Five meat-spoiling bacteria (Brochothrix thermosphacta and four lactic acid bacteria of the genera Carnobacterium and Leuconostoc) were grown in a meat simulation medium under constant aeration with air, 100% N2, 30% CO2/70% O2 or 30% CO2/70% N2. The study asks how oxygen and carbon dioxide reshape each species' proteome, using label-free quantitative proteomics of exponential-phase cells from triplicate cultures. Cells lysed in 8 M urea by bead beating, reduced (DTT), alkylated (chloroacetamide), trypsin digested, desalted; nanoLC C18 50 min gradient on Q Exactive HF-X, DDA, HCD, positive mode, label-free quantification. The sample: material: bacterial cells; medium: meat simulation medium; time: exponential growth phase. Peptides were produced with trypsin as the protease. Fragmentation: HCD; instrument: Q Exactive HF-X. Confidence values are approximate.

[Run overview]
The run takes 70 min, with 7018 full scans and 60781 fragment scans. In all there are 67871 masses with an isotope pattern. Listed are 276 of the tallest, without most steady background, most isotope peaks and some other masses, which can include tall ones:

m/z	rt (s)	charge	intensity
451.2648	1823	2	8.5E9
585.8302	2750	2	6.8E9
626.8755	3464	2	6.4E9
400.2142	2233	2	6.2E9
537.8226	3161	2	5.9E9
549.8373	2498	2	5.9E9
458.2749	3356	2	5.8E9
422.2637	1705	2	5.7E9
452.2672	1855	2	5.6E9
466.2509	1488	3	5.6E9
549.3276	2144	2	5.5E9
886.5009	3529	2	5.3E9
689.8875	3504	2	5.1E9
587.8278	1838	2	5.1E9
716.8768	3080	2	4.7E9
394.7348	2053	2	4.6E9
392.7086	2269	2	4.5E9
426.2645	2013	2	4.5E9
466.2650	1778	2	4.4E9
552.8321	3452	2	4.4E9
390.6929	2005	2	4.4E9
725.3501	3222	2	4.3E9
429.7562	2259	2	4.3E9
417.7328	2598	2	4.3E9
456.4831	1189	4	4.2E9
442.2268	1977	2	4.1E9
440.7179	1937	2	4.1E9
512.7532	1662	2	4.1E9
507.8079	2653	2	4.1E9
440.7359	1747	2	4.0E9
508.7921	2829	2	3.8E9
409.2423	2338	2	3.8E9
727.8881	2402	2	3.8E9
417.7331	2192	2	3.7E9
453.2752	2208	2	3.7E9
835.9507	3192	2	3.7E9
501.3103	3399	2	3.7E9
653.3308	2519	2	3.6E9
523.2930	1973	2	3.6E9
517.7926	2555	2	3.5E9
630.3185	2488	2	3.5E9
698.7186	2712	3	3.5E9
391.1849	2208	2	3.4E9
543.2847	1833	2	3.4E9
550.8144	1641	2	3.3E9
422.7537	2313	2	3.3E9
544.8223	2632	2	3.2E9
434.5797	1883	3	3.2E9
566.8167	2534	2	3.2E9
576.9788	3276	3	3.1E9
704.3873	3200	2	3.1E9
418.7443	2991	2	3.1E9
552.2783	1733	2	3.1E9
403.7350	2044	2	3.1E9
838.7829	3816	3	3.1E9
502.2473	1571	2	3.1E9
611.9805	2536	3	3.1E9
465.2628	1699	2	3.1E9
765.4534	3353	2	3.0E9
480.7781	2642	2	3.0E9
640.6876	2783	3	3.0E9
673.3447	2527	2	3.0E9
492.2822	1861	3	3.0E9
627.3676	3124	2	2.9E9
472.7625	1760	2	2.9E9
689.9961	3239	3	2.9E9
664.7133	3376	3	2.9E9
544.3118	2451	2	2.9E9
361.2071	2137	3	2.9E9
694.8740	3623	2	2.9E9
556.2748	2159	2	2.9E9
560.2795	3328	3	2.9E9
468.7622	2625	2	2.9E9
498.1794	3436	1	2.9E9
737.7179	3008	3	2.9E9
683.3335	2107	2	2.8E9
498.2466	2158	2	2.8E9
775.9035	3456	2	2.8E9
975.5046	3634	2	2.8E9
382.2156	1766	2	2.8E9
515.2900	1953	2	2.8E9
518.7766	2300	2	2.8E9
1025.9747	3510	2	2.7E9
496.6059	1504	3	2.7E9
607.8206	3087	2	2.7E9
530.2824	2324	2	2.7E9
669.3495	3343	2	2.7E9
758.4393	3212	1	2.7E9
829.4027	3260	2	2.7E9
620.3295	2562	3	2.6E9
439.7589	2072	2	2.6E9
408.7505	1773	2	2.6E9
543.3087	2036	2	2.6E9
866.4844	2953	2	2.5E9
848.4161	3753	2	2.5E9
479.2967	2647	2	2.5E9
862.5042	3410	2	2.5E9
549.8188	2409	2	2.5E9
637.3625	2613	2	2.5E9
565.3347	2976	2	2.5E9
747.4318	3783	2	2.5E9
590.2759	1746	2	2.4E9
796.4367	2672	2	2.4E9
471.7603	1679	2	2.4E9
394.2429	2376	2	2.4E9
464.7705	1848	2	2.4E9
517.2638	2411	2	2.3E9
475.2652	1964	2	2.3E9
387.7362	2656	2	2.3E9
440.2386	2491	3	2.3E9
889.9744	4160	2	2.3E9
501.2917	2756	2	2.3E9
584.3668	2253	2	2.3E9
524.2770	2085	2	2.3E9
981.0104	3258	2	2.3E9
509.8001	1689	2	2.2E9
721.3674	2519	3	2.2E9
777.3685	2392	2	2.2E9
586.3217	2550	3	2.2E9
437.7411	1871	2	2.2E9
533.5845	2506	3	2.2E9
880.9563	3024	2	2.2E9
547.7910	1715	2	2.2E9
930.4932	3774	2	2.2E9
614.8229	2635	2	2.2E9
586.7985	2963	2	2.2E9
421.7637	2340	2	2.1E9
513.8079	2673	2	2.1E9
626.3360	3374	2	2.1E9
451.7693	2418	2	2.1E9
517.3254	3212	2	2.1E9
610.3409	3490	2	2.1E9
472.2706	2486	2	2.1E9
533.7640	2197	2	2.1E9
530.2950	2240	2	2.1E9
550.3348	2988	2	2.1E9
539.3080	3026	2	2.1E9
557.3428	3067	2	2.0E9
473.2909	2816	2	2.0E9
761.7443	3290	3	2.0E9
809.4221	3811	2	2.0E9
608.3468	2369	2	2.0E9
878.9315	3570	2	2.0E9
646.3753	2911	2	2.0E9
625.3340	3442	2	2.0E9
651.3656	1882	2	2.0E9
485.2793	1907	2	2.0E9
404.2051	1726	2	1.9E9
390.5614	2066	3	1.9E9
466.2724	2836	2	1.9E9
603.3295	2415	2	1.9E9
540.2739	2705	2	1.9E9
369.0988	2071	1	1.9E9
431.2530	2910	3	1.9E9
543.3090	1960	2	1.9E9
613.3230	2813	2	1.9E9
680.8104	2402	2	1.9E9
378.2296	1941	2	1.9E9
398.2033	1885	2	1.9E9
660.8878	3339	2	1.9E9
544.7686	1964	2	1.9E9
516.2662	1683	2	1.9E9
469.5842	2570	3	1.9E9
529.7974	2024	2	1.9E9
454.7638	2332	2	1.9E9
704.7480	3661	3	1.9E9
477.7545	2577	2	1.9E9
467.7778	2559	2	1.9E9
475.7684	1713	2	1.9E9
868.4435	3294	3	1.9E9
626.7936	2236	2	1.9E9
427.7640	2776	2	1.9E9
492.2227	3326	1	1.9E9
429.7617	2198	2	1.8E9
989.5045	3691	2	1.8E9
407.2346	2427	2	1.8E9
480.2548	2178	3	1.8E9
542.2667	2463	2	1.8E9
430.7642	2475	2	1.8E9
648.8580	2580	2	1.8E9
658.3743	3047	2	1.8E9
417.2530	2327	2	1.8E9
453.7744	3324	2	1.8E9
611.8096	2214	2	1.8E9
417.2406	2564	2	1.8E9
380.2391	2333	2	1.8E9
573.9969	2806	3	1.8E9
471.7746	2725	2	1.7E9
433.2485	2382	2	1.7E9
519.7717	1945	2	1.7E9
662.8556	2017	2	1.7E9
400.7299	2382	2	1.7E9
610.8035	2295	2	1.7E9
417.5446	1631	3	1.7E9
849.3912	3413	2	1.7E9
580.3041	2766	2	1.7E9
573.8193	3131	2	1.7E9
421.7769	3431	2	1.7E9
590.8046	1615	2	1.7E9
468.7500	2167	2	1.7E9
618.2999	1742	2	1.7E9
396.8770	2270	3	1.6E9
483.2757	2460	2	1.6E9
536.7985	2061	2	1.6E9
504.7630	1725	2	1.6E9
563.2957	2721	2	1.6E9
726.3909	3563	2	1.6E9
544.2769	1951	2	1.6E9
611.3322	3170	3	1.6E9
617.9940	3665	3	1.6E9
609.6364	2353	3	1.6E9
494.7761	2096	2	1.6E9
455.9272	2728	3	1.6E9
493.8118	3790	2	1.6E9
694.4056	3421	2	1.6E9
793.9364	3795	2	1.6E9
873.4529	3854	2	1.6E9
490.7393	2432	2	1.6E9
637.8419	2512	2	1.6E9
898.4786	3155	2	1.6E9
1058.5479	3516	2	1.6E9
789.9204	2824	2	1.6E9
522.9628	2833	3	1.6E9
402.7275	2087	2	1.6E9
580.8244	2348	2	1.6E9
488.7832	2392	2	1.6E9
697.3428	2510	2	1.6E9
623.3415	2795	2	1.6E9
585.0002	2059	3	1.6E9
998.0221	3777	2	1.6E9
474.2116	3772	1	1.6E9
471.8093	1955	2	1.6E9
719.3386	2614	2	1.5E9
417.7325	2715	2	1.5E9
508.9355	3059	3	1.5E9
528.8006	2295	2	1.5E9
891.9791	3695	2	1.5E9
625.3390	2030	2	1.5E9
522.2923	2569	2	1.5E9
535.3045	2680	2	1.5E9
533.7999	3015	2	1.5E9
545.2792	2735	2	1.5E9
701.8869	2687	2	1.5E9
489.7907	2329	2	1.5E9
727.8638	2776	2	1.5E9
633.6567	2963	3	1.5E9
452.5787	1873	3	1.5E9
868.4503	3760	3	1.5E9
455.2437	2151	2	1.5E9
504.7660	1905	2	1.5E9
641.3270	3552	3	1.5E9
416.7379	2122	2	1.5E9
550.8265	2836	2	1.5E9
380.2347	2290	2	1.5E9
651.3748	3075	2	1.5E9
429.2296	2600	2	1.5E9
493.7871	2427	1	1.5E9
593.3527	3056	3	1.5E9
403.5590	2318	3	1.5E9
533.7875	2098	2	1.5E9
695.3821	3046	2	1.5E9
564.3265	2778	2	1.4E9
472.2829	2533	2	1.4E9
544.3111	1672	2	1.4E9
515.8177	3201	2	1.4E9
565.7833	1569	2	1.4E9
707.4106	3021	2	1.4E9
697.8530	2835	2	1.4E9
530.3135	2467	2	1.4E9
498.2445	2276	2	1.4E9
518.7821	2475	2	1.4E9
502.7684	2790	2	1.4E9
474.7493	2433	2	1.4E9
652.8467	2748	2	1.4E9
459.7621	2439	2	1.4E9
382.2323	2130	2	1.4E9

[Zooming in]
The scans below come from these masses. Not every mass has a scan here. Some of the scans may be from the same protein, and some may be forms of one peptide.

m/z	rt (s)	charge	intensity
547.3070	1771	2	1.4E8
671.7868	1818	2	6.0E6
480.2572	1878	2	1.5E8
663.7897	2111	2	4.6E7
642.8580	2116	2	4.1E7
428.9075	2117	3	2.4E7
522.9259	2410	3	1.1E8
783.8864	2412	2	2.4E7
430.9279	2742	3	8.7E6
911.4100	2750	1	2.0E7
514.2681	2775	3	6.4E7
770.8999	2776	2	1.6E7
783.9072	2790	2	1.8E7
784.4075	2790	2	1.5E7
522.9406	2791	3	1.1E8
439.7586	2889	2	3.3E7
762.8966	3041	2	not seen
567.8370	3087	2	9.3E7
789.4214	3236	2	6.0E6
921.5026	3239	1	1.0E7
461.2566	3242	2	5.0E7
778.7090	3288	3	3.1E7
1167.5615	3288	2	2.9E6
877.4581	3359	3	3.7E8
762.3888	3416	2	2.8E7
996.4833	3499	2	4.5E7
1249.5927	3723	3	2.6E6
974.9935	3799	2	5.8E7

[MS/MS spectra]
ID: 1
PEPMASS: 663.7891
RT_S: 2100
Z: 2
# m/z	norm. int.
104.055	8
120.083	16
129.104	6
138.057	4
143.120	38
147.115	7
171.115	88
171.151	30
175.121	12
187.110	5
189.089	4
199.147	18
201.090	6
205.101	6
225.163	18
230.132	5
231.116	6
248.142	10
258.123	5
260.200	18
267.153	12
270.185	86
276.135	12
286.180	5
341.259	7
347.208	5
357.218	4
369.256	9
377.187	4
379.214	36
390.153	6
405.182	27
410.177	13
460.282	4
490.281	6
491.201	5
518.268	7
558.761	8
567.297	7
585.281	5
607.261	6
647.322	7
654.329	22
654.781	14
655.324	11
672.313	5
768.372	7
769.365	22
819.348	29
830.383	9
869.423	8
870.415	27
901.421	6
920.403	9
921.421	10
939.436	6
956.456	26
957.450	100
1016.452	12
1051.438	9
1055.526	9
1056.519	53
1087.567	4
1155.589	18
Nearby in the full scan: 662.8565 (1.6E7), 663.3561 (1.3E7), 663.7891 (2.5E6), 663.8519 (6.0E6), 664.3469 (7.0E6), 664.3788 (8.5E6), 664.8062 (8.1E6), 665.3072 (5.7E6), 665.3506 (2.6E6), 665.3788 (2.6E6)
Peak identities: 147.12 y1 +K, 607.26 y5, 819.35 y7 +PD, 410.18 y7²⁺, 920.40 y8 +T, 1051.44 y9 +M, 276.14 b2 +QF, 129.10 y1-H2O, 258.12 b2-H2O, 390.15 b3-NH3, 491.20 b4-NH3, 248.14 a2, 654.78 p-H2O²⁺, 104.06 immonium M, 120.08 immonium F
Top candidate: QFMTPDSDEEK
Reliability: highly likely, 90%
Protein: Aminopeptidase (KII88_07135, A0AB35G084)
Further peaks fit a co-eluting peptide: AVVVSTNSGYTAR (2+), giving 171.12 b2, 175.12 y1, 270.19 b3, 347.21 y3, 369.26 b4, 567.30 y5, 654.33 y6, 768.37 y7, 869.42 y8, 956.46 y9, 1055.53 y10

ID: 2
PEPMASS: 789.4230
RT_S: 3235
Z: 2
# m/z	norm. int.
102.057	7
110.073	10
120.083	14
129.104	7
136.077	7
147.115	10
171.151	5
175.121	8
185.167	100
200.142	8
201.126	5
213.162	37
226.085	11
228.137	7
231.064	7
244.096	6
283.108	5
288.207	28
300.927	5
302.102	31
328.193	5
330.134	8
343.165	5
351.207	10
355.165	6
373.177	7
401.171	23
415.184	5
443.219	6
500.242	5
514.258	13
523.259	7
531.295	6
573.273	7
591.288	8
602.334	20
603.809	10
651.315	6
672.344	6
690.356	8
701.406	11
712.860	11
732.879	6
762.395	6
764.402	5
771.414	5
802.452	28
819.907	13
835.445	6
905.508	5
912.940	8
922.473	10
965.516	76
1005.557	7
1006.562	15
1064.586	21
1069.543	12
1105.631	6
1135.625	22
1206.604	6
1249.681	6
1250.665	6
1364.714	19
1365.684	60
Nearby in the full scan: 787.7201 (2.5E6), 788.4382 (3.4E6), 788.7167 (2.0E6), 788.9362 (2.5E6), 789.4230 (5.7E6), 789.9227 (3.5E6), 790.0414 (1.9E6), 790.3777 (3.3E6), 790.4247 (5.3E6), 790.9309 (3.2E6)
Peak identities: 175.12 y1 +R, 288.21 y2 +L, 531.30 y4 +QD, 602.33 y5 +A, 701.41 y6 +V, 802.45 y7 +T, 965.52 y8 +Y, 1064.59 y9 +V, 1135.63 y10 +A, 1250.67 y11 +D, 1365.68 y12 +N[+0.9840], 732.88 y13²⁺ +V, 213.16 b2 +IV, 328.19 b3 +N[+0.9840], 443.22 b4 +D, 514.26 b5 +A, 185.17 a2, 201.13 internal TV, 231.06 internal N[+0.9840]D, 244.10 internal QD, 302.10 internal N[+0.9840]DA, 330.13 internal VN[+0.9840]D, 401.17 internal VN[+0.9840]DA, 136.08 immonium Y
Top candidate: IVN[+0.9840]DAVYTVAQDLR
Reliability: almost certain, 99%
Protein: Aminopeptidase (KII88_07135, A0AB35G084)

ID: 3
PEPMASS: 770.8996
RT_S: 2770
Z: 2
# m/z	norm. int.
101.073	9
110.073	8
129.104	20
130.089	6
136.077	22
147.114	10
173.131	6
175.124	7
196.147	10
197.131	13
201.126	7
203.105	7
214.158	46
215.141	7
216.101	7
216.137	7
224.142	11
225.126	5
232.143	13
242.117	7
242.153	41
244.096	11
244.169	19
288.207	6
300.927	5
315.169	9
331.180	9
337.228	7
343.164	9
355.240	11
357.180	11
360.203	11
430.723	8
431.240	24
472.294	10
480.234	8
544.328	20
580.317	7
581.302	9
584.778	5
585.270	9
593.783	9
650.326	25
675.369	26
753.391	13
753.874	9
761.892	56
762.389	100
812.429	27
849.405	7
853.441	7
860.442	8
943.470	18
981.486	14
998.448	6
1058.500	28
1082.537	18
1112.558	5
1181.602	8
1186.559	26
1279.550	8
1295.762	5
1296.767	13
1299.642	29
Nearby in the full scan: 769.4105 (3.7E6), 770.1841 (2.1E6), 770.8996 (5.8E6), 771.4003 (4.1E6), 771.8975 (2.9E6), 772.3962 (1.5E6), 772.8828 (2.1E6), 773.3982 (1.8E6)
Peak identities: 232.14 y2 +GR, 360.20 y3 +Q, 431.24 y4 +A, 544.33 y5 +L, 675.37 y6 +M, 812.43 y7 +H, 943.47 y8 +M, 1058.50 y9 +D, 1186.56 y10 +Q, 593.78 y10²⁺, 1299.64 y11 +I, 650.33 y11²⁺, 242.15 b2 +QI, 355.24 b3 +I, 1181.60 b10, 584.78 y10-H2O²⁺, 585.27 y10-NH3²⁺, 224.14 b2-H2O, 225.13 b2-NH3, 337.23 b3-H2O, 580.32 b5-H2O, 581.30 b5-NH3, 849.41 b7-NH3, 101.07 a1, 214.16 a2, 761.89 p-H2O²⁺, 762.39 p-NH3²⁺, 216.10 internal QD-CO, 244.10 internal QD, 357.18 internal IQD, 110.07 immonium H
Top candidate: QIIQDMHMLAQGR
Reliability: almost certain, 99%
Protein: Aminopeptidase (KII88_07135, A0AB35G084)

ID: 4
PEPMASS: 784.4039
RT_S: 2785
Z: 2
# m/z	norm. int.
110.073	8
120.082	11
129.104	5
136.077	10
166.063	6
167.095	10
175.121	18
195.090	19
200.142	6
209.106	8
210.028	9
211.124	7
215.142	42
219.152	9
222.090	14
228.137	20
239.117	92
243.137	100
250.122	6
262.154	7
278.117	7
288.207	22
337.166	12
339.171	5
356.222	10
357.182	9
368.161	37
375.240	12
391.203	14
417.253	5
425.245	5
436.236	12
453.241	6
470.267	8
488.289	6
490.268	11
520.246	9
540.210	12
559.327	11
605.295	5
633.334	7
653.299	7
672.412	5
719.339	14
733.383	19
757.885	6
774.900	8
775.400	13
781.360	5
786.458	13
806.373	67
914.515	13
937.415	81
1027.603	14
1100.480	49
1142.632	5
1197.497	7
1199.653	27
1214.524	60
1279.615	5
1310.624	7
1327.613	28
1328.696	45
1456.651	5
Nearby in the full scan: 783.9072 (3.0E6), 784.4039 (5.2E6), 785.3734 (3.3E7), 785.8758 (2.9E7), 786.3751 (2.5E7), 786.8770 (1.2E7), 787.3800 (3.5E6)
Peak identities: 175.12 y1 +R, 288.21 y2 +I, 417.25 y3 +E, 488.29 y4 +A, 559.33 y5 +A, 672.41 y6 +L, 786.46 y7 +N, 914.52 y8 +Q, 1027.60 y9 +L, 1142.63 y10 +D, 1199.65 y11 +G, 1328.70 y12 +E, 733.38 y13²⁺ +H, 239.12 b2 +TH, 368.16 b3 +E, 540.21 b5 +GD, 653.30 b6 +L, 781.36 b7 +Q, 1279.62 b12, 211.12 a2, 774.90 p-H2O²⁺, 775.40 p-NH3²⁺, 357.18 internal DLQ, 110.07 immonium H
Top candidate: THEGDLQNLAAEIR selected as M+1
Reliability: almost certain, 99%
Protein: Aminopeptidase (KII88_07135, A0AB35G084)

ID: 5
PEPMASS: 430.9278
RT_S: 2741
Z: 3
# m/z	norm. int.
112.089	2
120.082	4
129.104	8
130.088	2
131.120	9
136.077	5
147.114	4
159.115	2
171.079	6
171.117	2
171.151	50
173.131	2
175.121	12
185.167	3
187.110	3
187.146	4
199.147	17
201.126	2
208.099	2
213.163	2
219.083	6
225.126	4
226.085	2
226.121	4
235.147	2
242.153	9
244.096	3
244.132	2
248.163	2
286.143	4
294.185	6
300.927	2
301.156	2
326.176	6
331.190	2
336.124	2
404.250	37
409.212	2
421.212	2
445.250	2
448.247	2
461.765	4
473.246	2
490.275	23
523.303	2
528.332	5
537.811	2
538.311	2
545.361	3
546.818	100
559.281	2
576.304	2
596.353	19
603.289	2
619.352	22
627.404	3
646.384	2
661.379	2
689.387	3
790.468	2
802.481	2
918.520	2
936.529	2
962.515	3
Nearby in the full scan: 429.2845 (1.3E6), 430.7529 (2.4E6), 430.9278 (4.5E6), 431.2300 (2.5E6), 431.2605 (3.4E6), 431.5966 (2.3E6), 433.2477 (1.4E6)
Peak identities: 175.12 y1 +R, 545.36 y4 +TLR, 404.25 y6²⁺ +YV, 461.77 y7²⁺ +D, 490.28 y8²⁺ +G, 546.82 y9²⁺ +L, 596.35 y10²⁺ +V, 199.15 b2 +VV, 528.33 y4-NH3, 627.40 y5-NH3, 790.47 y6-NH3, 962.52 y8-NH3, 537.81 y9-H2O²⁺, 171.15 a2, 171.12 internal LG, 173.13 internal VT-CO, 185.17 internal VL-CO, 201.13 internal VT, 213.16 internal VL, 286.14 internal LGD, 336.12 internal GDY, 112.09 immonium R-NH3, 136.08 immonium Y, 538.31 y9-H2O²⁺+i
Top candidate: VVLGDYVTLRR
Reliability: almost certain, 99%
Protein: Aminopeptidase (KII88_07135, A0AB35G084)

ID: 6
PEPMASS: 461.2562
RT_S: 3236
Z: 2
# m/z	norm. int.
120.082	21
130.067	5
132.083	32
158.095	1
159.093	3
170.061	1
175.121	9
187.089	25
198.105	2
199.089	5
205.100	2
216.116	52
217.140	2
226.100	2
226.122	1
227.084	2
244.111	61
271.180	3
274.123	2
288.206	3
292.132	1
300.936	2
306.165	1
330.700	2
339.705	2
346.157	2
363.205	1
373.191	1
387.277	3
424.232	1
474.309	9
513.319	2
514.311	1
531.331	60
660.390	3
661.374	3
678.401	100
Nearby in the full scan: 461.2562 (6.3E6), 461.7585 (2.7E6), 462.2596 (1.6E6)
Peak identities: 175.12 y1 +R, 288.21 y2 +L, 387.28 y3 +V, 474.31 y4 +S, 531.33 y5 +G, 678.40 y6 +F, 339.71 y6²⁺, 244.11 b2 +GW, 158.10 y1-NH3, 271.18 y2-NH3, 513.32 y5-H2O, 660.39 y6-H2O, 661.37 y6-NH3, 330.70 y6-H2O²⁺, 424.23 y7-NH3²⁺, 226.10 b2-H2O, 216.12 a2, 205.10 internal FG, 274.12 internal FGS-H2O, 292.13 internal FGS, 120.08 immonium F, 159.09 immonium W
Top candidate: GWFGSVLR
Reliability: almost certain, 99%
Protein: Aminopeptidase (KII88_07135, A0AB35G084)

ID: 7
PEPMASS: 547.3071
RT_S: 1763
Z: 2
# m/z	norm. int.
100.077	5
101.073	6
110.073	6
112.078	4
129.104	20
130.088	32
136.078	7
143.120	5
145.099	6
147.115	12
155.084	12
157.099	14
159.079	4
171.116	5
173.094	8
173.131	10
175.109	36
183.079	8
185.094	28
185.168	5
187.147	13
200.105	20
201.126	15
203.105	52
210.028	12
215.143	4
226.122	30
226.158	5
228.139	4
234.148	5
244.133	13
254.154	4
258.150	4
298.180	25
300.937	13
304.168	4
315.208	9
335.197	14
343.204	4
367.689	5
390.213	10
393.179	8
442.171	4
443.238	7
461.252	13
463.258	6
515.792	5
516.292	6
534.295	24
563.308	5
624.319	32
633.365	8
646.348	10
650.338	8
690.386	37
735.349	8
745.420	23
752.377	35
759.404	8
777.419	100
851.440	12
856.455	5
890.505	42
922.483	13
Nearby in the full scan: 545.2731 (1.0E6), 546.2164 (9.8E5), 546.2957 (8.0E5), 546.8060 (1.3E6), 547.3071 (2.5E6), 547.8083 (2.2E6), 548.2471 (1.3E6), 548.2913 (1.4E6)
Peak identities: 147.12 y1 +K, 234.15 y2 +S, 335.20 y3 +T, 463.26 y4 +Q, 534.30 y5 +A, 633.37 y6 +V, 690.39 y7 +G, 777.42 y8 +S, 890.51 y9 +I, 203.11 b2 +TT, 129.10 y1-H2O, 130.09 y1-NH3, 759.40 y8-H2O, 185.09 b2-H2O, 298.18 b3-H2O, 175.11 a2, 143.12 internal VA-CO, 157.10 internal GV, 171.12 internal VA, 173.13 internal IS-CO, 187.15 internal TI-CO, 200.11 internal AQ, 201.13 internal IS, 215.14 internal TI, 226.12 internal SGV-H2O, 228.14 internal GVA, 244.13 internal SGV, 258.15 internal ISG, 101.07 immonium Q
Top candidate: TTISGVAQTSK selected as M+1
Reliability: almost certain, 99%
Protein: Aminopeptidase (KII88_07135, A0AB35G084)

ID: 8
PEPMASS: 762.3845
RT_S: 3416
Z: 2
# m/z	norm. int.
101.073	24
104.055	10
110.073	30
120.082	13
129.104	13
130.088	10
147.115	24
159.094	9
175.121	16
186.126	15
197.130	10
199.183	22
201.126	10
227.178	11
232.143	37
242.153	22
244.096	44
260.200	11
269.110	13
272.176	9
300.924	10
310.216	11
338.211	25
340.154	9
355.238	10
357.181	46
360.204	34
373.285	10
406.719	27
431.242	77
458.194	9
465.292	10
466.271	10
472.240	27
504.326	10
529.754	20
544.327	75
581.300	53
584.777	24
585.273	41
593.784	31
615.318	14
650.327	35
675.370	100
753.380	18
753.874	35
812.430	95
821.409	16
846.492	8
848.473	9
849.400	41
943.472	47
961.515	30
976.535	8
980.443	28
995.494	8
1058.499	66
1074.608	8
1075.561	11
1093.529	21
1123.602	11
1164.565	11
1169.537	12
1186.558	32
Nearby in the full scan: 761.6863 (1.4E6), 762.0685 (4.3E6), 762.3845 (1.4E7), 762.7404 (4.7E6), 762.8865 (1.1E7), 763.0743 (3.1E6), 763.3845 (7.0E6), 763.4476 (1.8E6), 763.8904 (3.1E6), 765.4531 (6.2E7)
Compared with scan 3, this peptide measures about 17.03 Da lighter. Recurring here: that scan's y5, y6, y7, y8, y9, y10, y10²⁺ and y11²⁺. Moved by the same mass: scan 3's b3 to 338.21, b10 to 1164.57.
Peak identities: 175.12 y1 +R, 232.14 y2 +G, 360.20 y3 +Q, 431.24 y4 +A, 544.33 y5 +L, 675.37 y6 +M, 812.43 y7 +H, 406.72 y7²⁺, 943.47 y8 +M, 472.24 y8²⁺, 1058.50 y9 +D, 529.75 y9²⁺, 1186.56 y10 +Q, 593.78 y10²⁺, 650.33 y11²⁺ +I, 338.21 b3 +[-17.0265]-QII, 466.27 b4 +Q, 581.30 b5 +D, 849.40 b7 +MH, 980.44 b8 +M, 1093.53 b9 +L, 1164.57 b10 +A, 1169.54 y10-NH3, 584.78 y10-H2O²⁺, 585.27 y10-NH3²⁺, 197.13 a2, 310.22 a3, 821.41 a7, 753.38 p-H2O²⁺, 753.87 p-NH3²⁺, 199.18 internal II-CO, 227.18 internal II, 242.15 internal IQ, 244.10 internal QD, 269.11 internal MH, 355.24 internal IIQ, 357.18 internal IQD, 101.07 immonium Q, 104.06 immonium M, 110.07 immonium H
Top candidate: [-17.0265]-QIIQDMHMLAQGR
Reliability: almost certain, 99%
Protein: Aminopeptidase (KII88_07135, A0AB35G084)

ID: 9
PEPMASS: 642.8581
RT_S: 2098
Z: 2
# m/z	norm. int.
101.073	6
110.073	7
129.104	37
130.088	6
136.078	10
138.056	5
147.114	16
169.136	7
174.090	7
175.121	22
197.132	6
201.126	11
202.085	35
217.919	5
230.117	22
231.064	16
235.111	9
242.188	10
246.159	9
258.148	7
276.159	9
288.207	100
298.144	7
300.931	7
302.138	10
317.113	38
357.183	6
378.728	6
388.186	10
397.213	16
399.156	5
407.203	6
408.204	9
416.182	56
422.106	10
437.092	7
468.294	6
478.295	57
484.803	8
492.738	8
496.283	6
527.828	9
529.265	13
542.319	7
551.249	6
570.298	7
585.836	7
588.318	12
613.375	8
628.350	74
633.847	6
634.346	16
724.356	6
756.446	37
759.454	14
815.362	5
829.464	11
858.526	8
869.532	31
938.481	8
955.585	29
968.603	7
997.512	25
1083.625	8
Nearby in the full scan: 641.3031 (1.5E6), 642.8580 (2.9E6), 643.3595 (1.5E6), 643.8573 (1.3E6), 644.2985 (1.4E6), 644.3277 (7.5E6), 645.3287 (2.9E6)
Peak identities: 175.12 y1 +R, 288.21 y2 +L, 628.35 y5 +PQD, 756.45 y6 +K, 378.73 y6²⁺, 869.53 y7 +I, 968.60 y8 +V, 484.80 y8²⁺, 1083.63 y9 +D, 542.32 y9²⁺, 585.84 y10²⁺ +S, 202.09 b2 +NS, 317.11 b3 +D, 416.18 b4 +V, 529.27 b5 +I, 997.51 b9, 399.16 b4-NH3, 174.09 a2, 388.19 a4, 633.85 p-H2O²⁺, 634.35 p-NH3²⁺, 242.19 internal IK, 302.14 internal SDV, 357.18 internal QDL, 101.07 immonium Q
Top candidate: NSDVIKPQDLR
Reliability: almost certain, 99%
Protein: Aminopeptidase (KII88_07135, A0AB35G084)

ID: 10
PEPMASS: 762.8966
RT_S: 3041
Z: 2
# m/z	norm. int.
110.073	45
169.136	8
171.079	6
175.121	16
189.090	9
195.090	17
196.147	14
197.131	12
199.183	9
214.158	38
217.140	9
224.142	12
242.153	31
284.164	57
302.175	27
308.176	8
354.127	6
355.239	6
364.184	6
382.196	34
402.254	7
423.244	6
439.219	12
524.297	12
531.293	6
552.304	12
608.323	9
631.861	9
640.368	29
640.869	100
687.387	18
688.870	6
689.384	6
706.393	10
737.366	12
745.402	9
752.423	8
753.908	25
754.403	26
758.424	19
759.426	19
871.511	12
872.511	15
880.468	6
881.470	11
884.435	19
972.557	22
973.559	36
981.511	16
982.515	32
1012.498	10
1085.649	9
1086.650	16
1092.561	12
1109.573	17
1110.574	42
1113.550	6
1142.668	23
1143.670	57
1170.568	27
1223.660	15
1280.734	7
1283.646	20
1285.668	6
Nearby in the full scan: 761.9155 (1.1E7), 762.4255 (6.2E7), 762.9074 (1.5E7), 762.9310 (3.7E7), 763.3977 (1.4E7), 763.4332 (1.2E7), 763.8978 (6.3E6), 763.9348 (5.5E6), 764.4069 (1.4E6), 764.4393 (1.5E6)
Peak identities: 175.12 y1 +R, 608.32 y5, 737.37 y6 +E, 884.44 y7 +F, 1012.50 y8 +Q, 1113.55 y9 +T, 1170.57 y10 +G, 1283.65 y11 +I, 242.15 b2 +QI, 355.24 b3 +I, 224.14 b2-H2O, 214.16 a2
Top candidate: QIIGTQFETNFAR
Reliability: highly likely, 90%
Protein: Aminopeptidase (KII88_07135, A0AB35G084)
Further peaks fit a co-eluting peptide: LMHGLTLAGVELNR (2+), giving 382.20 b3, 439.22 b4, 531.29 y4, 552.30 b5, 687.39 y6, 758.42 y7, 871.51 y8, 972.56 y9, 1085.65 y10, 1142.67 y11

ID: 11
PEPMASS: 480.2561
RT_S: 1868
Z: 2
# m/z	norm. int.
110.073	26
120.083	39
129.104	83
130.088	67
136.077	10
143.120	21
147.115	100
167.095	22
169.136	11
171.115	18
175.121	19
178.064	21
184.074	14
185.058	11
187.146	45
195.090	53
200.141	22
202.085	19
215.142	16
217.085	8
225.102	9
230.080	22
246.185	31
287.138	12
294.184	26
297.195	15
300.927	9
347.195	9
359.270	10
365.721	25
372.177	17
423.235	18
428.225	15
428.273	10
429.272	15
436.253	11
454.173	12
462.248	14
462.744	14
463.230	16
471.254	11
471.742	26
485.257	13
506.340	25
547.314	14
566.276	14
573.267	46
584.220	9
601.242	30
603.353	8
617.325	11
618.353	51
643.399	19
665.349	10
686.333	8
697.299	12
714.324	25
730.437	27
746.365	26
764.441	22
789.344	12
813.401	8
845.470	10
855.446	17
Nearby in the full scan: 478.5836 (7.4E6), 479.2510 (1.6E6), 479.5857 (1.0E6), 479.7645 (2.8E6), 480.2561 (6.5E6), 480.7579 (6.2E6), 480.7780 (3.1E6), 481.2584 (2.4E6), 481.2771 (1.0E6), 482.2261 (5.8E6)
Peak identities: 147.12 y1 +K, 246.19 y2 +V, 359.27 y3 +I, 506.34 y4 +F, 643.40 y5 +H, 730.44 y6 +S, 365.72 y6²⁺, 845.47 y7 +D, 423.24 y7²⁺, 230.08 b2 +ND, 454.17 b4 +SH, 601.24 b5 +F, 714.32 b6 +I, 813.40 b7 +V, 129.10 y1-H2O, 130.09 y1-NH3, 584.22 b5-NH3, 697.30 b6-NH3, 202.09 a2, 686.33 a6, 471.25 p-H2O²⁺, 471.74 p-NH3²⁺, 225.10 internal SH, 485.26 internal SHFI, 110.07 immonium H, 120.08 immonium F
Top candidate: NDSHFIVK
Reliability: almost certain, 99%
Protein: Aminopeptidase (KII88_07135, A0AB35G084)

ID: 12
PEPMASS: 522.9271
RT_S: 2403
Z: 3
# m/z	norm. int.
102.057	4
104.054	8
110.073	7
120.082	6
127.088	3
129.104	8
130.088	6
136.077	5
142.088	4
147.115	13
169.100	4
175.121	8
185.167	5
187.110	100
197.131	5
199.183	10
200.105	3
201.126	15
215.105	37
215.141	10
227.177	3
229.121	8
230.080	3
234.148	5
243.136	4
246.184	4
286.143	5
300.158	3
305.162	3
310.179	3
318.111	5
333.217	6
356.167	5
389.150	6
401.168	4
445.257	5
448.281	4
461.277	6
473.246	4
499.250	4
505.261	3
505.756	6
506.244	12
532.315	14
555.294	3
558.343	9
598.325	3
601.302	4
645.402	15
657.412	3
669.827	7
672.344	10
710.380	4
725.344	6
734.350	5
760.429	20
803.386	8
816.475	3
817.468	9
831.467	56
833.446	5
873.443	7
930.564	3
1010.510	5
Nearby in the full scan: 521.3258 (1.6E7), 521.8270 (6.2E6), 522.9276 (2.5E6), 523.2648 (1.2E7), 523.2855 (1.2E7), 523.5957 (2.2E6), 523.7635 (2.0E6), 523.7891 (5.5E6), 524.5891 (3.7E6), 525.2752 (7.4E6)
Peak identities: 147.12 y1 +K, 246.18 y2 +V, 448.28 y4 +TT, 710.38 y6 +FD, 873.44 y7 +Y, 1010.51 y8 +H, 505.76 y8²⁺, 555.29 y9²⁺ +V, 669.83 y11²⁺ +ND, 734.35 y12²⁺ +E, 229.12 b2 +VE, 129.10 y1-H2O, 130.09 y1-NH3, 725.34 y12-H2O²⁺, 201.13 a2, 102.06 immonium E, 110.07 immonium H, 120.08 immonium F, 136.08 immonium Y
Top candidate: VENDVHYFDTTVK
Reliability: almost certain, 99%
Protein: Aminopeptidase (KII88_07135, A0AB35G084)
Further peaks fit a co-eluting peptide: DVADLAQVSK (2+), giving 215.11 b2, 234.15 y2, 286.14 b3, 333.22 y3, 401.17 b4, 461.28 y4, 532.32 y5, 645.40 y6, 760.43 y7, 831.47 y8

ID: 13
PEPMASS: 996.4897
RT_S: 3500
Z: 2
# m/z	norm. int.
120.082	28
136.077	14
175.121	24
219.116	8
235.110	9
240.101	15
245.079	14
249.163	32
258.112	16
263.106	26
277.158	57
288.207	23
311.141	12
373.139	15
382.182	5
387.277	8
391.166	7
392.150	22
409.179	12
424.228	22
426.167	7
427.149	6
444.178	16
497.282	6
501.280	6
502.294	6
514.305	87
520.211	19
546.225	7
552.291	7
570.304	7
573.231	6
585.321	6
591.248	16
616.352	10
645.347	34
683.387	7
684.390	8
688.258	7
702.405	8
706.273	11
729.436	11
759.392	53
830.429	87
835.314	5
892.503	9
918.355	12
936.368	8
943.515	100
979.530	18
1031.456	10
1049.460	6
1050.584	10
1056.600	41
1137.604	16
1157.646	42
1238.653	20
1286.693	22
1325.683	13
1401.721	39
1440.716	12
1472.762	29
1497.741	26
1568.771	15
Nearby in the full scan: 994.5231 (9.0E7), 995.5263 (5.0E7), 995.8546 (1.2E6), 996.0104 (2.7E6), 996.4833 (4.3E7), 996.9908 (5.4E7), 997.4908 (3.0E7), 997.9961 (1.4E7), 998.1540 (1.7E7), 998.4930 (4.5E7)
Peak identities: 175.12 y1 +R, 288.21 y2 +L, 514.31 y4 +PE, 645.35 y5 +M, 759.39 y6 +N, 830.43 y7 +A, 943.52 y8 +L, 1056.60 y9 +I, 1157.65 y10 +T, 1286.69 y11 +E, 1401.72 y12 +D, 1472.76 y13 +A, 263.11 b2 +FD, 392.15 b3 +E, 520.21 b4 +Q, 591.25 b5 +A, 706.27 b6 +D, 835.31 b7 +E, 936.37 b8 +T, 1049.46 b9 +I, 497.28 y4-NH3, 918.36 b8-H2O, 235.11 a2, 240.10 internal EQ-H2O, 245.08 internal DE, 258.11 internal EQ, 373.14 internal DEQ, 444.18 internal DEQA, 120.08 immonium F
Top candidate: FDEQADETILANMPELR
Reliability: almost certain, 99%
Protein: Aminopeptidase (KII88_07135, A0AB35G084)

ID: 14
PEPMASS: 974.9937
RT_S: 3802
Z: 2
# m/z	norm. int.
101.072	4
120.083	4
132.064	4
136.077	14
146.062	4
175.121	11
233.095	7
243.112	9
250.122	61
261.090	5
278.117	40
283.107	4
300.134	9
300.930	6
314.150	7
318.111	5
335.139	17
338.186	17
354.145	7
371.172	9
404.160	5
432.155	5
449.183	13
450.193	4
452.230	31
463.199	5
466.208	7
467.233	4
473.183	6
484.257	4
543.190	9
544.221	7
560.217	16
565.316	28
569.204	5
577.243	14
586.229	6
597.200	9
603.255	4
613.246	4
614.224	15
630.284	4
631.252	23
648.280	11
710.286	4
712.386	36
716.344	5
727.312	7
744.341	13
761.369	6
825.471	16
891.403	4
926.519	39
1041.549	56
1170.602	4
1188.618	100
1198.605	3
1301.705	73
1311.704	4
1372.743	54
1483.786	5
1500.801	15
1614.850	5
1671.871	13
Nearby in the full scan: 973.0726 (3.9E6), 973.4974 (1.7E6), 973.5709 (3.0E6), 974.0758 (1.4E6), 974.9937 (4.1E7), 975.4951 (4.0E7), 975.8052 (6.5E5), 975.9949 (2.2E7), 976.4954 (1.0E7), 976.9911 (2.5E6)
Peak identities: 175.12 y1 +R, 338.19 y2 +Y, 452.23 y3 +N, 565.32 y4 +L, 712.39 y5 +F, 825.47 y6 +L, 926.52 y7 +T, 1041.55 y8 +D, 1188.62 y9 +F, 1301.71 y10 +L, 1372.74 y11 +A, 1500.80 y12 +Q, 1614.85 y13 +N, 1671.87 y14 +G, 278.12 b2 +NY, 335.14 b3 +G, 449.18 b4 +N, 577.24 b5 +Q, 648.28 b6 +A, 761.37 b7 +L, 1170.60 y9-H2O, 1483.79 y12-NH3, 261.09 b2-NH3, 318.11 b3-NH3, 432.16 b4-NH3, 560.22 b5-NH3, 631.25 b6-NH3, 744.34 b7-NH3, 891.40 b8-NH3, 250.12 a2, 243.11 internal NQ, 300.13 internal GNQ, 314.15 internal NQA, 371.17 internal GNQA, 463.20 internal YGNQ, 101.07 immonium Q, 120.08 immonium F, 136.08 immonium Y
Top candidate: NYGNQALFDTLFLNYR
Reliability: almost certain, 99%
Protein: Aminopeptidase (KII88_07135, A0AB35G084)

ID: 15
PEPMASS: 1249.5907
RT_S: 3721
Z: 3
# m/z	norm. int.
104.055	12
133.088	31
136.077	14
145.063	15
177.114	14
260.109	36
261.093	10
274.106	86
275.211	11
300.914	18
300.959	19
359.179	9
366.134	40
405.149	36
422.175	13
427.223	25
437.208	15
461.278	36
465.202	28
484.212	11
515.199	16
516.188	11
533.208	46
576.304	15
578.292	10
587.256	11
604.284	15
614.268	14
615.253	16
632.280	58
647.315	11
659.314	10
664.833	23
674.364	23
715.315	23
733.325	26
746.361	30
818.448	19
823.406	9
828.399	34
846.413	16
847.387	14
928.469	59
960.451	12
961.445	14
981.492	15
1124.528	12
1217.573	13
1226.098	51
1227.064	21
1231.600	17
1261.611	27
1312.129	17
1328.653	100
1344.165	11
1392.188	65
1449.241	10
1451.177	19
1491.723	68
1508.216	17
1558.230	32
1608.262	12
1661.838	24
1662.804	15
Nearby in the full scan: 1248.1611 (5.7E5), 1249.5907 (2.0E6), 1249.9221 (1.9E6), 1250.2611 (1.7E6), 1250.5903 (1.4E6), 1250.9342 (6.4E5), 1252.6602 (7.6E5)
Peak identities: 275.21 y2 +KK, 461.28 y4 +GE, 576.30 y5 +D, 818.45 y7 +EI, 981.49 y8 +Y, 1231.60 y10 +SY, 1328.65 y11 +P, 664.83 y11²⁺, 1491.72 y12 +Y, 746.36 y12²⁺, 1661.84 y14 +GI, 1226.10 y21²⁺, 1261.61 y22²⁺ +A, 1312.13 y23²⁺ +T, 1451.18 y25²⁺ +DY, 1558.23 y27²⁺ +TI, 145.06 b2 +SG, 274.11 b3 +E, 405.15 b4 +M, 533.21 b5 +Q, 632.28 b6 +V, 733.33 b7 +T, 846.41 b8 +I, 961.45 b9 +D, 1217.57 y21-NH3²⁺, 1662.80 y29-H2O²⁺, 515.20 b5-H2O, 516.19 b5-NH3, 614.27 b6-H2O, 615.25 b6-NH3, 715.32 b7-H2O, 828.40 b8-H2O, 604.28 a6, 260.11 internal MQ, 261.09 internal EM, 359.18 internal MQV, 427.22 internal PLTD, 659.31 internal PLTDTM, 104.06 immonium M, 136.08 immonium Y
Top candidate: SGEMQVTIDYTAPLTDTMMGIYPSYYEIDGEKK
Reliability: almost certain, 99%
Protein: Aminopeptidase (KII88_07135, A0AB35G084)

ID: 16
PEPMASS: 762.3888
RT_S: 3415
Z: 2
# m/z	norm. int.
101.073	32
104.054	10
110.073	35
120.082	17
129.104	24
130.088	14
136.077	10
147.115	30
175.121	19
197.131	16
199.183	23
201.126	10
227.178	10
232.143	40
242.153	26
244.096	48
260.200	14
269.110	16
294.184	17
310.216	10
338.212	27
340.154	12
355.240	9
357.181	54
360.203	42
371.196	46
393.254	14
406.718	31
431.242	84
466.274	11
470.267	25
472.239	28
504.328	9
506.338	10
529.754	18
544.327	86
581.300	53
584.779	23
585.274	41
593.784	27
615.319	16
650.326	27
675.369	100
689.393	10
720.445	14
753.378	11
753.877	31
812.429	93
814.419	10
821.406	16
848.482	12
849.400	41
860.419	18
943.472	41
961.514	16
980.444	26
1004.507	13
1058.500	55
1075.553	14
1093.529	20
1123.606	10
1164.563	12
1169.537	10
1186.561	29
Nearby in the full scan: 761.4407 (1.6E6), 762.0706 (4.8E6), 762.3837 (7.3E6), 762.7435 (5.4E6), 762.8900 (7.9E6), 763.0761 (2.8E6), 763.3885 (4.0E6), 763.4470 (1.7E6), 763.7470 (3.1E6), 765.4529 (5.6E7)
The same precursor as scan 8 and at about the same time. The peaks in common include scan 8's y7²⁺, y8, y8²⁺, y9, y9²⁺, y10, y10²⁺ and y11²⁺.
Peak identities: 175.12 y1 +R, 232.14 y2 +G, 360.20 y3 +Q, 431.24 y4 +A, 544.33 y5 +L, 675.37 y6 +M, 812.43 y7 +H, 406.72 y7²⁺, 943.47 y8 +M, 472.24 y8²⁺, 1058.50 y9 +D, 529.75 y9²⁺, 1186.56 y10 +Q, 593.78 y10²⁺, 650.33 y11²⁺ +I, 338.21 b3 +[-17.0265]-QII, 466.27 b4 +Q, 581.30 b5 +D, 849.40 b7 +MH, 980.44 b8 +M, 1093.53 b9 +L, 1164.56 b10 +A, 1169.54 y10-NH3, 584.78 y10-H2O²⁺, 585.27 y10-NH3²⁺, 197.13 a2, 310.22 a3, 821.41 a7, 753.38 p-H2O²⁺, 753.88 p-NH3²⁺, 199.18 internal II-CO, 227.18 internal II, 242.15 internal IQ, 244.10 internal QD, 269.11 internal MH, 355.24 internal IIQ, 357.18 internal IQD, 470.27 internal IIQD, 101.07 immonium Q, 104.05 immonium M, 110.07 immonium H
Top candidate: [-17.0265]-QIIQDMHMLAQGR
Reliability: almost certain, 99%
Protein: Aminopeptidase (KII88_07135, A0AB35G084)

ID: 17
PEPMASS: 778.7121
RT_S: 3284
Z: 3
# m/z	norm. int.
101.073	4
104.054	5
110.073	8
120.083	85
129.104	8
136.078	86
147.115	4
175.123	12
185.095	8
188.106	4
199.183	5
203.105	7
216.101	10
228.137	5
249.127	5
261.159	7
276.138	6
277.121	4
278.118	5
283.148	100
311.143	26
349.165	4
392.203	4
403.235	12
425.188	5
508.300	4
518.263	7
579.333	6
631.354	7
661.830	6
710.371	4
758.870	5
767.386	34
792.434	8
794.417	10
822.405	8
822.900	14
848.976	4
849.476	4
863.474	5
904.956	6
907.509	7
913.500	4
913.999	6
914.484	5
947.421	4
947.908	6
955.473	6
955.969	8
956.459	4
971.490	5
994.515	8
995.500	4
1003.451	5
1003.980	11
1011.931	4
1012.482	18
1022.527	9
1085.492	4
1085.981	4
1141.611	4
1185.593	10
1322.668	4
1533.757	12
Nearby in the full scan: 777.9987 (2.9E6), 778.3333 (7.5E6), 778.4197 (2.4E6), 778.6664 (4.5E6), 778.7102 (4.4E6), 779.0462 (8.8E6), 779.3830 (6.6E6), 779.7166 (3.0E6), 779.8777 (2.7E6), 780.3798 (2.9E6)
Peak identities: 175.12 y1 +R, 403.24 y3 +ID, 518.26 y4 +D, 631.35 y5 +L, 794.42 y6 +Y, 1022.53 y8 +DI, 1185.59 y9 +Y, 661.83 y10²⁺ +H, 1533.76 y12 +PN, 767.39 y12²⁺, 955.47 y15²⁺ +TFQ, 1012.48 y16²⁺ +N, 311.14 b2 +FY, 425.19 b3 +N, 758.87 y12-NH3²⁺, 822.41 y13-H2O²⁺, 822.90 y13-NH3²⁺, 1003.98 y16-NH3²⁺, 283.15 a2, 188.11 internal NT-CO, 216.10 internal NT, 249.13 internal TF, 276.14 internal FQ, 278.12 internal YN, 349.17 internal PNH, 101.07 immonium Q, 110.07 immonium H, 120.08 immonium F, 136.08 immonium Y, 955.97 y15²⁺+i
Top candidate: FYNTFQPNHYDIYLDIDR
Reliability: almost certain, 99%
Protein: Aminopeptidase (KII88_07135, A0AB35G084)
Further peaks fit a co-eluting peptide: ILEEAHVAMPSGEGFGMAGYLR (3+), giving 579.33 y5, 710.37 y6, 792.43 b7, 863.47 b8, 971.49 y9, 994.52 b9

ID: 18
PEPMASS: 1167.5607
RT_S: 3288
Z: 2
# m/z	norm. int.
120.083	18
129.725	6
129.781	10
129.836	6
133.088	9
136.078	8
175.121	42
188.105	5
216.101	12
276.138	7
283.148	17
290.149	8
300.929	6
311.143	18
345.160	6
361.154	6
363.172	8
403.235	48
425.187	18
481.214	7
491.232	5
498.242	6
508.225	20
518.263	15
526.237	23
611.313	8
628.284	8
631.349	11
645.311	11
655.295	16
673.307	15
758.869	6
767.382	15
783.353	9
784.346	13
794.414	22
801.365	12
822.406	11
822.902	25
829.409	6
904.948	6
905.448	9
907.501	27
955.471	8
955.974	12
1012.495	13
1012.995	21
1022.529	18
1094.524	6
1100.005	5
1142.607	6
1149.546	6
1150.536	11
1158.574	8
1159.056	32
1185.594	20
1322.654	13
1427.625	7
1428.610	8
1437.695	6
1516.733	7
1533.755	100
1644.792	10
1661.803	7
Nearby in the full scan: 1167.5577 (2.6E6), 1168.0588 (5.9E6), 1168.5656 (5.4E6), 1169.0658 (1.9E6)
The same neutral mass as scan 17, at another charge and at about the same time. Recurring here: that scan's y5, y6, y8, y9, y12, y12²⁺, y15²⁺ and y16²⁺.
Peak identities: 175.12 y1 +R, 290.15 y2 +D, 403.24 y3 +I, 518.26 y4 +D, 631.35 y5 +L, 794.41 y6 +Y, 907.50 y7 +I, 1022.53 y8 +D, 1185.59 y9 +Y, 1322.65 y10 +H, 1533.76 y12 +PN, 767.38 y12²⁺, 1661.80 y13 +Q, 904.95 y14²⁺ +F, 955.47 y15²⁺ +T, 1012.50 y16²⁺ +N, 311.14 b2 +FY, 425.19 b3 +N, 526.24 b4 +T, 673.31 b5 +F, 801.37 b6 +Q, 1427.63 b11, 1516.73 y12-NH3, 758.87 y12-NH3²⁺, 1644.79 y13-NH3, 822.41 y13-H2O²⁺, 822.90 y13-NH3²⁺, 508.23 b4-H2O, 655.30 b5-H2O, 783.35 b6-H2O, 784.35 b6-NH3, 283.15 a2, 498.24 a4, 645.31 a5, 1159.06 p-NH3²⁺, 188.11 internal NT-CO, 216.10 internal NT, 276.14 internal FQ, 345.16 internal NTF-H2O, 363.17 internal NTF, 491.23 internal NTFQ, 120.08 immonium F, 136.08 immonium Y, 905.45 y14²⁺+i, 955.97 y15²⁺+i, 1013.00 y16²⁺+i
Top candidate: FYNTFQPNHYDIYLDIDR
Reliability: almost certain, 99%
Protein: Aminopeptidase (KII88_07135, A0AB35G084)

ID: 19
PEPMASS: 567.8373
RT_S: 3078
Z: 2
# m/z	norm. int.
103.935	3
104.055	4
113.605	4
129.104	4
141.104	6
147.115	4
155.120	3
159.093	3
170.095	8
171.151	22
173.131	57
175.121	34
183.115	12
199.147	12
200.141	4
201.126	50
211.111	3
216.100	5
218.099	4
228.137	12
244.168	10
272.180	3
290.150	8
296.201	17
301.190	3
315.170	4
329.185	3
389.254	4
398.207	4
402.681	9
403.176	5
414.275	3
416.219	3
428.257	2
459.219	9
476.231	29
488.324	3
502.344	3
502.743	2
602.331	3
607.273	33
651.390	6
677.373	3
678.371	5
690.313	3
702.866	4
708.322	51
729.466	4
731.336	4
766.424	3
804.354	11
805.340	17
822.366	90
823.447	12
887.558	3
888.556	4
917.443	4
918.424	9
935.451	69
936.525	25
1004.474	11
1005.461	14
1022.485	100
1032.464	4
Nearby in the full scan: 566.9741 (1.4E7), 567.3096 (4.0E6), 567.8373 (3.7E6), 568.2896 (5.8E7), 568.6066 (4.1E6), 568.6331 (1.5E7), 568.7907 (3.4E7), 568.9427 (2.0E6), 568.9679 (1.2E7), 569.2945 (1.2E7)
Relative to scan 5, this peptide measures about 156.10 Da lighter. Shared peaks include that scan's b2 and y1. Shifted by that mass: scan 5's y4 to 389.25 (y3 here).
Peak identities: 175.12 y1 +R, 389.25 y3 +TL, 488.32 y4 +V, 651.39 y5 +Y, 766.42 y6 +D, 823.45 y7 +G, 936.53 y8 +L, 199.15 b2 +VV, 171.15 a2
Top candidate: VVLGDYVTLR
Reliability: highly likely, 90%
Protein: Aminopeptidase (KII88_07135, A0AB35G084)

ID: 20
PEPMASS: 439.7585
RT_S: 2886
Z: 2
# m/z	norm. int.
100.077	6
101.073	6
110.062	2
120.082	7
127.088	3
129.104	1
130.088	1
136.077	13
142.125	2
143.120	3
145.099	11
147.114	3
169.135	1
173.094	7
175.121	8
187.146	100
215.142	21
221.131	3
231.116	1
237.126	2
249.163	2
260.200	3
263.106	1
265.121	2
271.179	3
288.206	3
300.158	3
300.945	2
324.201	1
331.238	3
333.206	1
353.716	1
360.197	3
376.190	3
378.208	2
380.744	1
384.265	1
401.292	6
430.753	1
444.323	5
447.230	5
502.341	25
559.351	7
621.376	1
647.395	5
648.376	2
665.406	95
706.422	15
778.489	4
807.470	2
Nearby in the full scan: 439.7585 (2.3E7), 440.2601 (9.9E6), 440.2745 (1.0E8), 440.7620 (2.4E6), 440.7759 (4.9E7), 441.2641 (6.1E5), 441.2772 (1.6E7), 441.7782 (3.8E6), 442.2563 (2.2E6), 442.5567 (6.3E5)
Peak identities: 147.11 y1 +K, 260.20 y2 +I, 331.24 y3 +A, 444.32 y4 +L, 559.35 y5 +D, 706.42 y6 +F, 353.72 y6²⁺, 807.47 y7 +T, 173.09 b2 +AT, 129.10 y1-H2O, 130.09 y1-NH3, 145.10 a2, 430.75 p-H2O²⁺, 120.08 immonium F
Top candidate: ATFDLAIK
Reliability: almost certain, 99%
Protein: Aminopeptidase (KII88_07135, A0AB35G084)
Further peaks fit a co-eluting peptide: TLYTILR (2+), giving 175.12 y1, 215.14 b2, 288.21 y2, 378.21 b3, 401.29 y3, 502.34 y4, 665.41 y5, 778.49 y6

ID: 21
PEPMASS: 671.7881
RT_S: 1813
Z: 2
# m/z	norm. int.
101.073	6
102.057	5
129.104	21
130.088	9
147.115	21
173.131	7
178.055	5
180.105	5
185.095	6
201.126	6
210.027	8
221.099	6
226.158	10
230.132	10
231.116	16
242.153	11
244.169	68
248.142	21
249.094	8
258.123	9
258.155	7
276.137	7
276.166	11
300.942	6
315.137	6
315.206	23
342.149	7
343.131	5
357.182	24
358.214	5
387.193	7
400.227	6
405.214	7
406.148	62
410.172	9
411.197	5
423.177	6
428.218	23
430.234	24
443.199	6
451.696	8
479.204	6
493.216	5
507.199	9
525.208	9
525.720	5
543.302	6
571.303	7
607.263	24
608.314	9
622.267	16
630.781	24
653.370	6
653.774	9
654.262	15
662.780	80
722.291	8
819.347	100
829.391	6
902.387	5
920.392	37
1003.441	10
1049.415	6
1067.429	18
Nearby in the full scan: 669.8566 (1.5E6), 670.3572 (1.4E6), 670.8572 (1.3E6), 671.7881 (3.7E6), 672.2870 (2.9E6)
Against scan 1, this peptide measures about 16.00 Da heavier. Recurring here: scan 1's b2, y1, y5, y7, y7²⁺ and y8. Moved by the same mass: that scan's y9 to 1067.43.
Peak identities: 147.12 y1 +K, 607.26 y5, 722.29 y6 +D, 819.35 y7 +P, 410.17 y7²⁺, 920.39 y8 +T, 1067.43 y9 +M[+15.9949], 276.14 b2 +QF, 423.18 b3 +M[+15.9949], 129.10 y1-H2O, 130.09 y1-NH3, 387.19 y3-H2O, 902.39 y8-H2O, 451.70 y8-H2O²⁺, 1049.42 y9-H2O, 258.12 b2-H2O, 406.15 b3-NH3, 507.20 b4-NH3, 101.07 a1, 248.14 a2, 662.78 p-H2O²⁺, 221.10 internal M[+15.9949]T-CO, 249.09 internal M[+15.9949]T, 493.22 internal FM[+15.9949]TP, 102.06 immonium E
Top candidate: QFM[+15.9949]TPDSDEEK
Reliability: almost certain, 99%
Protein: Aminopeptidase (KII88_07135, A0AB35G084)

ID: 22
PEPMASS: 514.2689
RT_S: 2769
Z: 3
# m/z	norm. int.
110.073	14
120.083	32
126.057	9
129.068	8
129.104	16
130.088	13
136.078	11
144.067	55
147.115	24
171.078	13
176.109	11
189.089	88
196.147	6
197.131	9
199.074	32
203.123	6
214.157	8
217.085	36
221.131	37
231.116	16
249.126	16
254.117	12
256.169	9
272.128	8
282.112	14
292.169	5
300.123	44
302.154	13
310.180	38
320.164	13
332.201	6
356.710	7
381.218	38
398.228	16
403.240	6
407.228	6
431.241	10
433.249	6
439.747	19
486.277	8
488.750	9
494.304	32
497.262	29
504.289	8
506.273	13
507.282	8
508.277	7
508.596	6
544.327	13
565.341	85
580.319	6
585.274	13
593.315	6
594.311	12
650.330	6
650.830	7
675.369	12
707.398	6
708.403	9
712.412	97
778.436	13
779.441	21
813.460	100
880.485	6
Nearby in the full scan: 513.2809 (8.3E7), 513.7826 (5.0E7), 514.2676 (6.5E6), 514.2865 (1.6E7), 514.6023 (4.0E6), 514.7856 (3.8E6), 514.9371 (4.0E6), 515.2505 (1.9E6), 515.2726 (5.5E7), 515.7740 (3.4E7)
The same neutral mass as scan 3, at another charge and at about the same time. Shared peaks include that scan's y4, y5, y6 and y11²⁺.
Peak identities: 431.24 y4, 544.33 y5 +L, 675.37 y6 +M, 650.33 y11²⁺, 585.27 y10-NH3²⁺, 580.32 b5-H2O, 214.16 a2, 508.60 p-NH3³⁺, 110.07 immonium H, 650.83 y11²⁺+i
Top candidate: QIIQDMHMLAQGR
Reliability: highly likely, 90%
Protein: Aminopeptidase (KII88_07135, A0AB35G084)

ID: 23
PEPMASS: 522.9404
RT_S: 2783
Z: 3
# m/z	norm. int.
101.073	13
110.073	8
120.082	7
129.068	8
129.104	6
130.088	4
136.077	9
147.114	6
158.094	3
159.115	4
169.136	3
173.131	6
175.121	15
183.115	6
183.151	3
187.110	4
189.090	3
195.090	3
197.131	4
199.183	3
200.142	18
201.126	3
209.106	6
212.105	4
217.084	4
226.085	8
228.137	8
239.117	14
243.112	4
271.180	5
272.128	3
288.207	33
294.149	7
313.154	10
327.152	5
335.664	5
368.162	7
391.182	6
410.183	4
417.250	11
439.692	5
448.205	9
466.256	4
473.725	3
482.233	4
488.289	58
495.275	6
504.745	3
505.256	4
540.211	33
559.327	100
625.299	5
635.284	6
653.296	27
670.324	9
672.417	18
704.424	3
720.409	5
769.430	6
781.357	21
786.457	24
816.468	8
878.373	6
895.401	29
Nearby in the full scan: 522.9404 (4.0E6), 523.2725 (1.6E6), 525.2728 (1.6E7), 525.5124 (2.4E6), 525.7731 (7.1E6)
Peak identities: 175.12 y1 +R, 288.21 y2 +I, 417.25 y3 +E, 488.29 y4 +A, 559.33 y5 +A, 672.42 y6 +L, 786.46 y7 +N, 239.12 b2 +TH, 368.16 b3 +E, 540.21 b5 +GD, 653.30 b6 +L, 327.15 b6²⁺, 781.36 b7 +Q, 391.18 b7²⁺, 895.40 b8 +N, 448.21 b8²⁺, 504.75 b9²⁺ +L, 158.09 y1-NH3, 271.18 y2-NH3, 769.43 y7-NH3, 635.28 b6-H2O, 878.37 b8-NH3, 439.69 b8-NH3²⁺, 625.30 a6, 200.14 internal NL-CO, 228.14 internal NL, 243.11 internal QN, 272.13 internal AAE, 101.07 immonium Q, 110.07 immonium H
Top candidate: THEGDLQNLAAEIR
Reliability: almost certain, 99%
Protein: Aminopeptidase (KII88_07135, A0AB35G084)

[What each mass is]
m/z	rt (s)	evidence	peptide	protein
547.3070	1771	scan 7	TTISGVAQTSK selected as M+1	Aminopeptidase (A0AB35G084)
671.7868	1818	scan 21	QFM[+15.9949]TPDSDEEK	Aminopeptidase (A0AB35G084)
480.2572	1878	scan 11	NDSHFIVK	Aminopeptidase (A0AB35G084)
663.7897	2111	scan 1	QFMTPDSDEEK	Aminopeptidase (A0AB35G084)
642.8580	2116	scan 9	NSDVIKPQDLR	Aminopeptidase (A0AB35G084)
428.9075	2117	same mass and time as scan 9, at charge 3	NSDVIKPQDLR	Aminopeptidase (A0AB35G084)
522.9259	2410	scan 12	VENDVHYFDTTVK	Aminopeptidase (A0AB35G084)
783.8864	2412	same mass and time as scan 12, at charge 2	VENDVHYFDTTVK	Aminopeptidase (A0AB35G084)
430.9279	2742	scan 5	VVLGDYVTLRR	Aminopeptidase (A0AB35G084)
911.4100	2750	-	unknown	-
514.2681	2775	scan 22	QIIQDMHMLAQGR	Aminopeptidase (A0AB35G084)
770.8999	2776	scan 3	QIIQDMHMLAQGR	Aminopeptidase (A0AB35G084)
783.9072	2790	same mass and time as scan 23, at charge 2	THEGDLQNLAAEIR	Aminopeptidase (A0AB35G084)
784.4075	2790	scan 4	THEGDLQNLAAEIR selected as M+1	Aminopeptidase (A0AB35G084)
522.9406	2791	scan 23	THEGDLQNLAAEIR	Aminopeptidase (A0AB35G084)
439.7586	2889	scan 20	ATFDLAIK	Aminopeptidase (A0AB35G084)
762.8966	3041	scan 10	QIIGTQFETNFAR	Aminopeptidase (A0AB35G084)
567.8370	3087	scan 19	VVLGDYVTLR	Aminopeptidase (A0AB35G084)
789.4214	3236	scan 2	IVN[+0.9840]DAVYTVAQDLR	Aminopeptidase (A0AB35G084)
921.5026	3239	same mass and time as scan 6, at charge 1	GWFGSVLR	Aminopeptidase (A0AB35G084)
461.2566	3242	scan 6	GWFGSVLR	Aminopeptidase (A0AB35G084)
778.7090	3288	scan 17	FYNTFQPNHYDIYLDIDR	Aminopeptidase (A0AB35G084)
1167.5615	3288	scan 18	FYNTFQPNHYDIYLDIDR	Aminopeptidase (A0AB35G084)
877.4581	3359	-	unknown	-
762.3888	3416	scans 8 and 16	[-17.0265]-QIIQDMHMLAQGR	Aminopeptidase (A0AB35G084)
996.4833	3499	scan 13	FDEQADETILANMPELR	Aminopeptidase (A0AB35G084)
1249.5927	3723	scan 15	SGEMQVTIDYTAPLTDTMMGIYPSYYEIDGEKK	Aminopeptidase (A0AB35G084)
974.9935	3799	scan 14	NYGNQALFDTLFLNYR	Aminopeptidase (A0AB35G084)

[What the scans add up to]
- Scans 1, 2, 3, 4, 5, 6, 7, 8, 9, 10, 11, 12, 13, 14, 15, 16, 17, 18, 19, 20, 21, 22 and 23: 17 peptides of Aminopeptidase (KII88_07135, A0AB35G084). These scans cover residues 7-24, 33-43, 81-126, 139-176, 492-502, 514-521, 544-556, 577-601, 659-672, 682-697 and 730-748 of its 843 residues.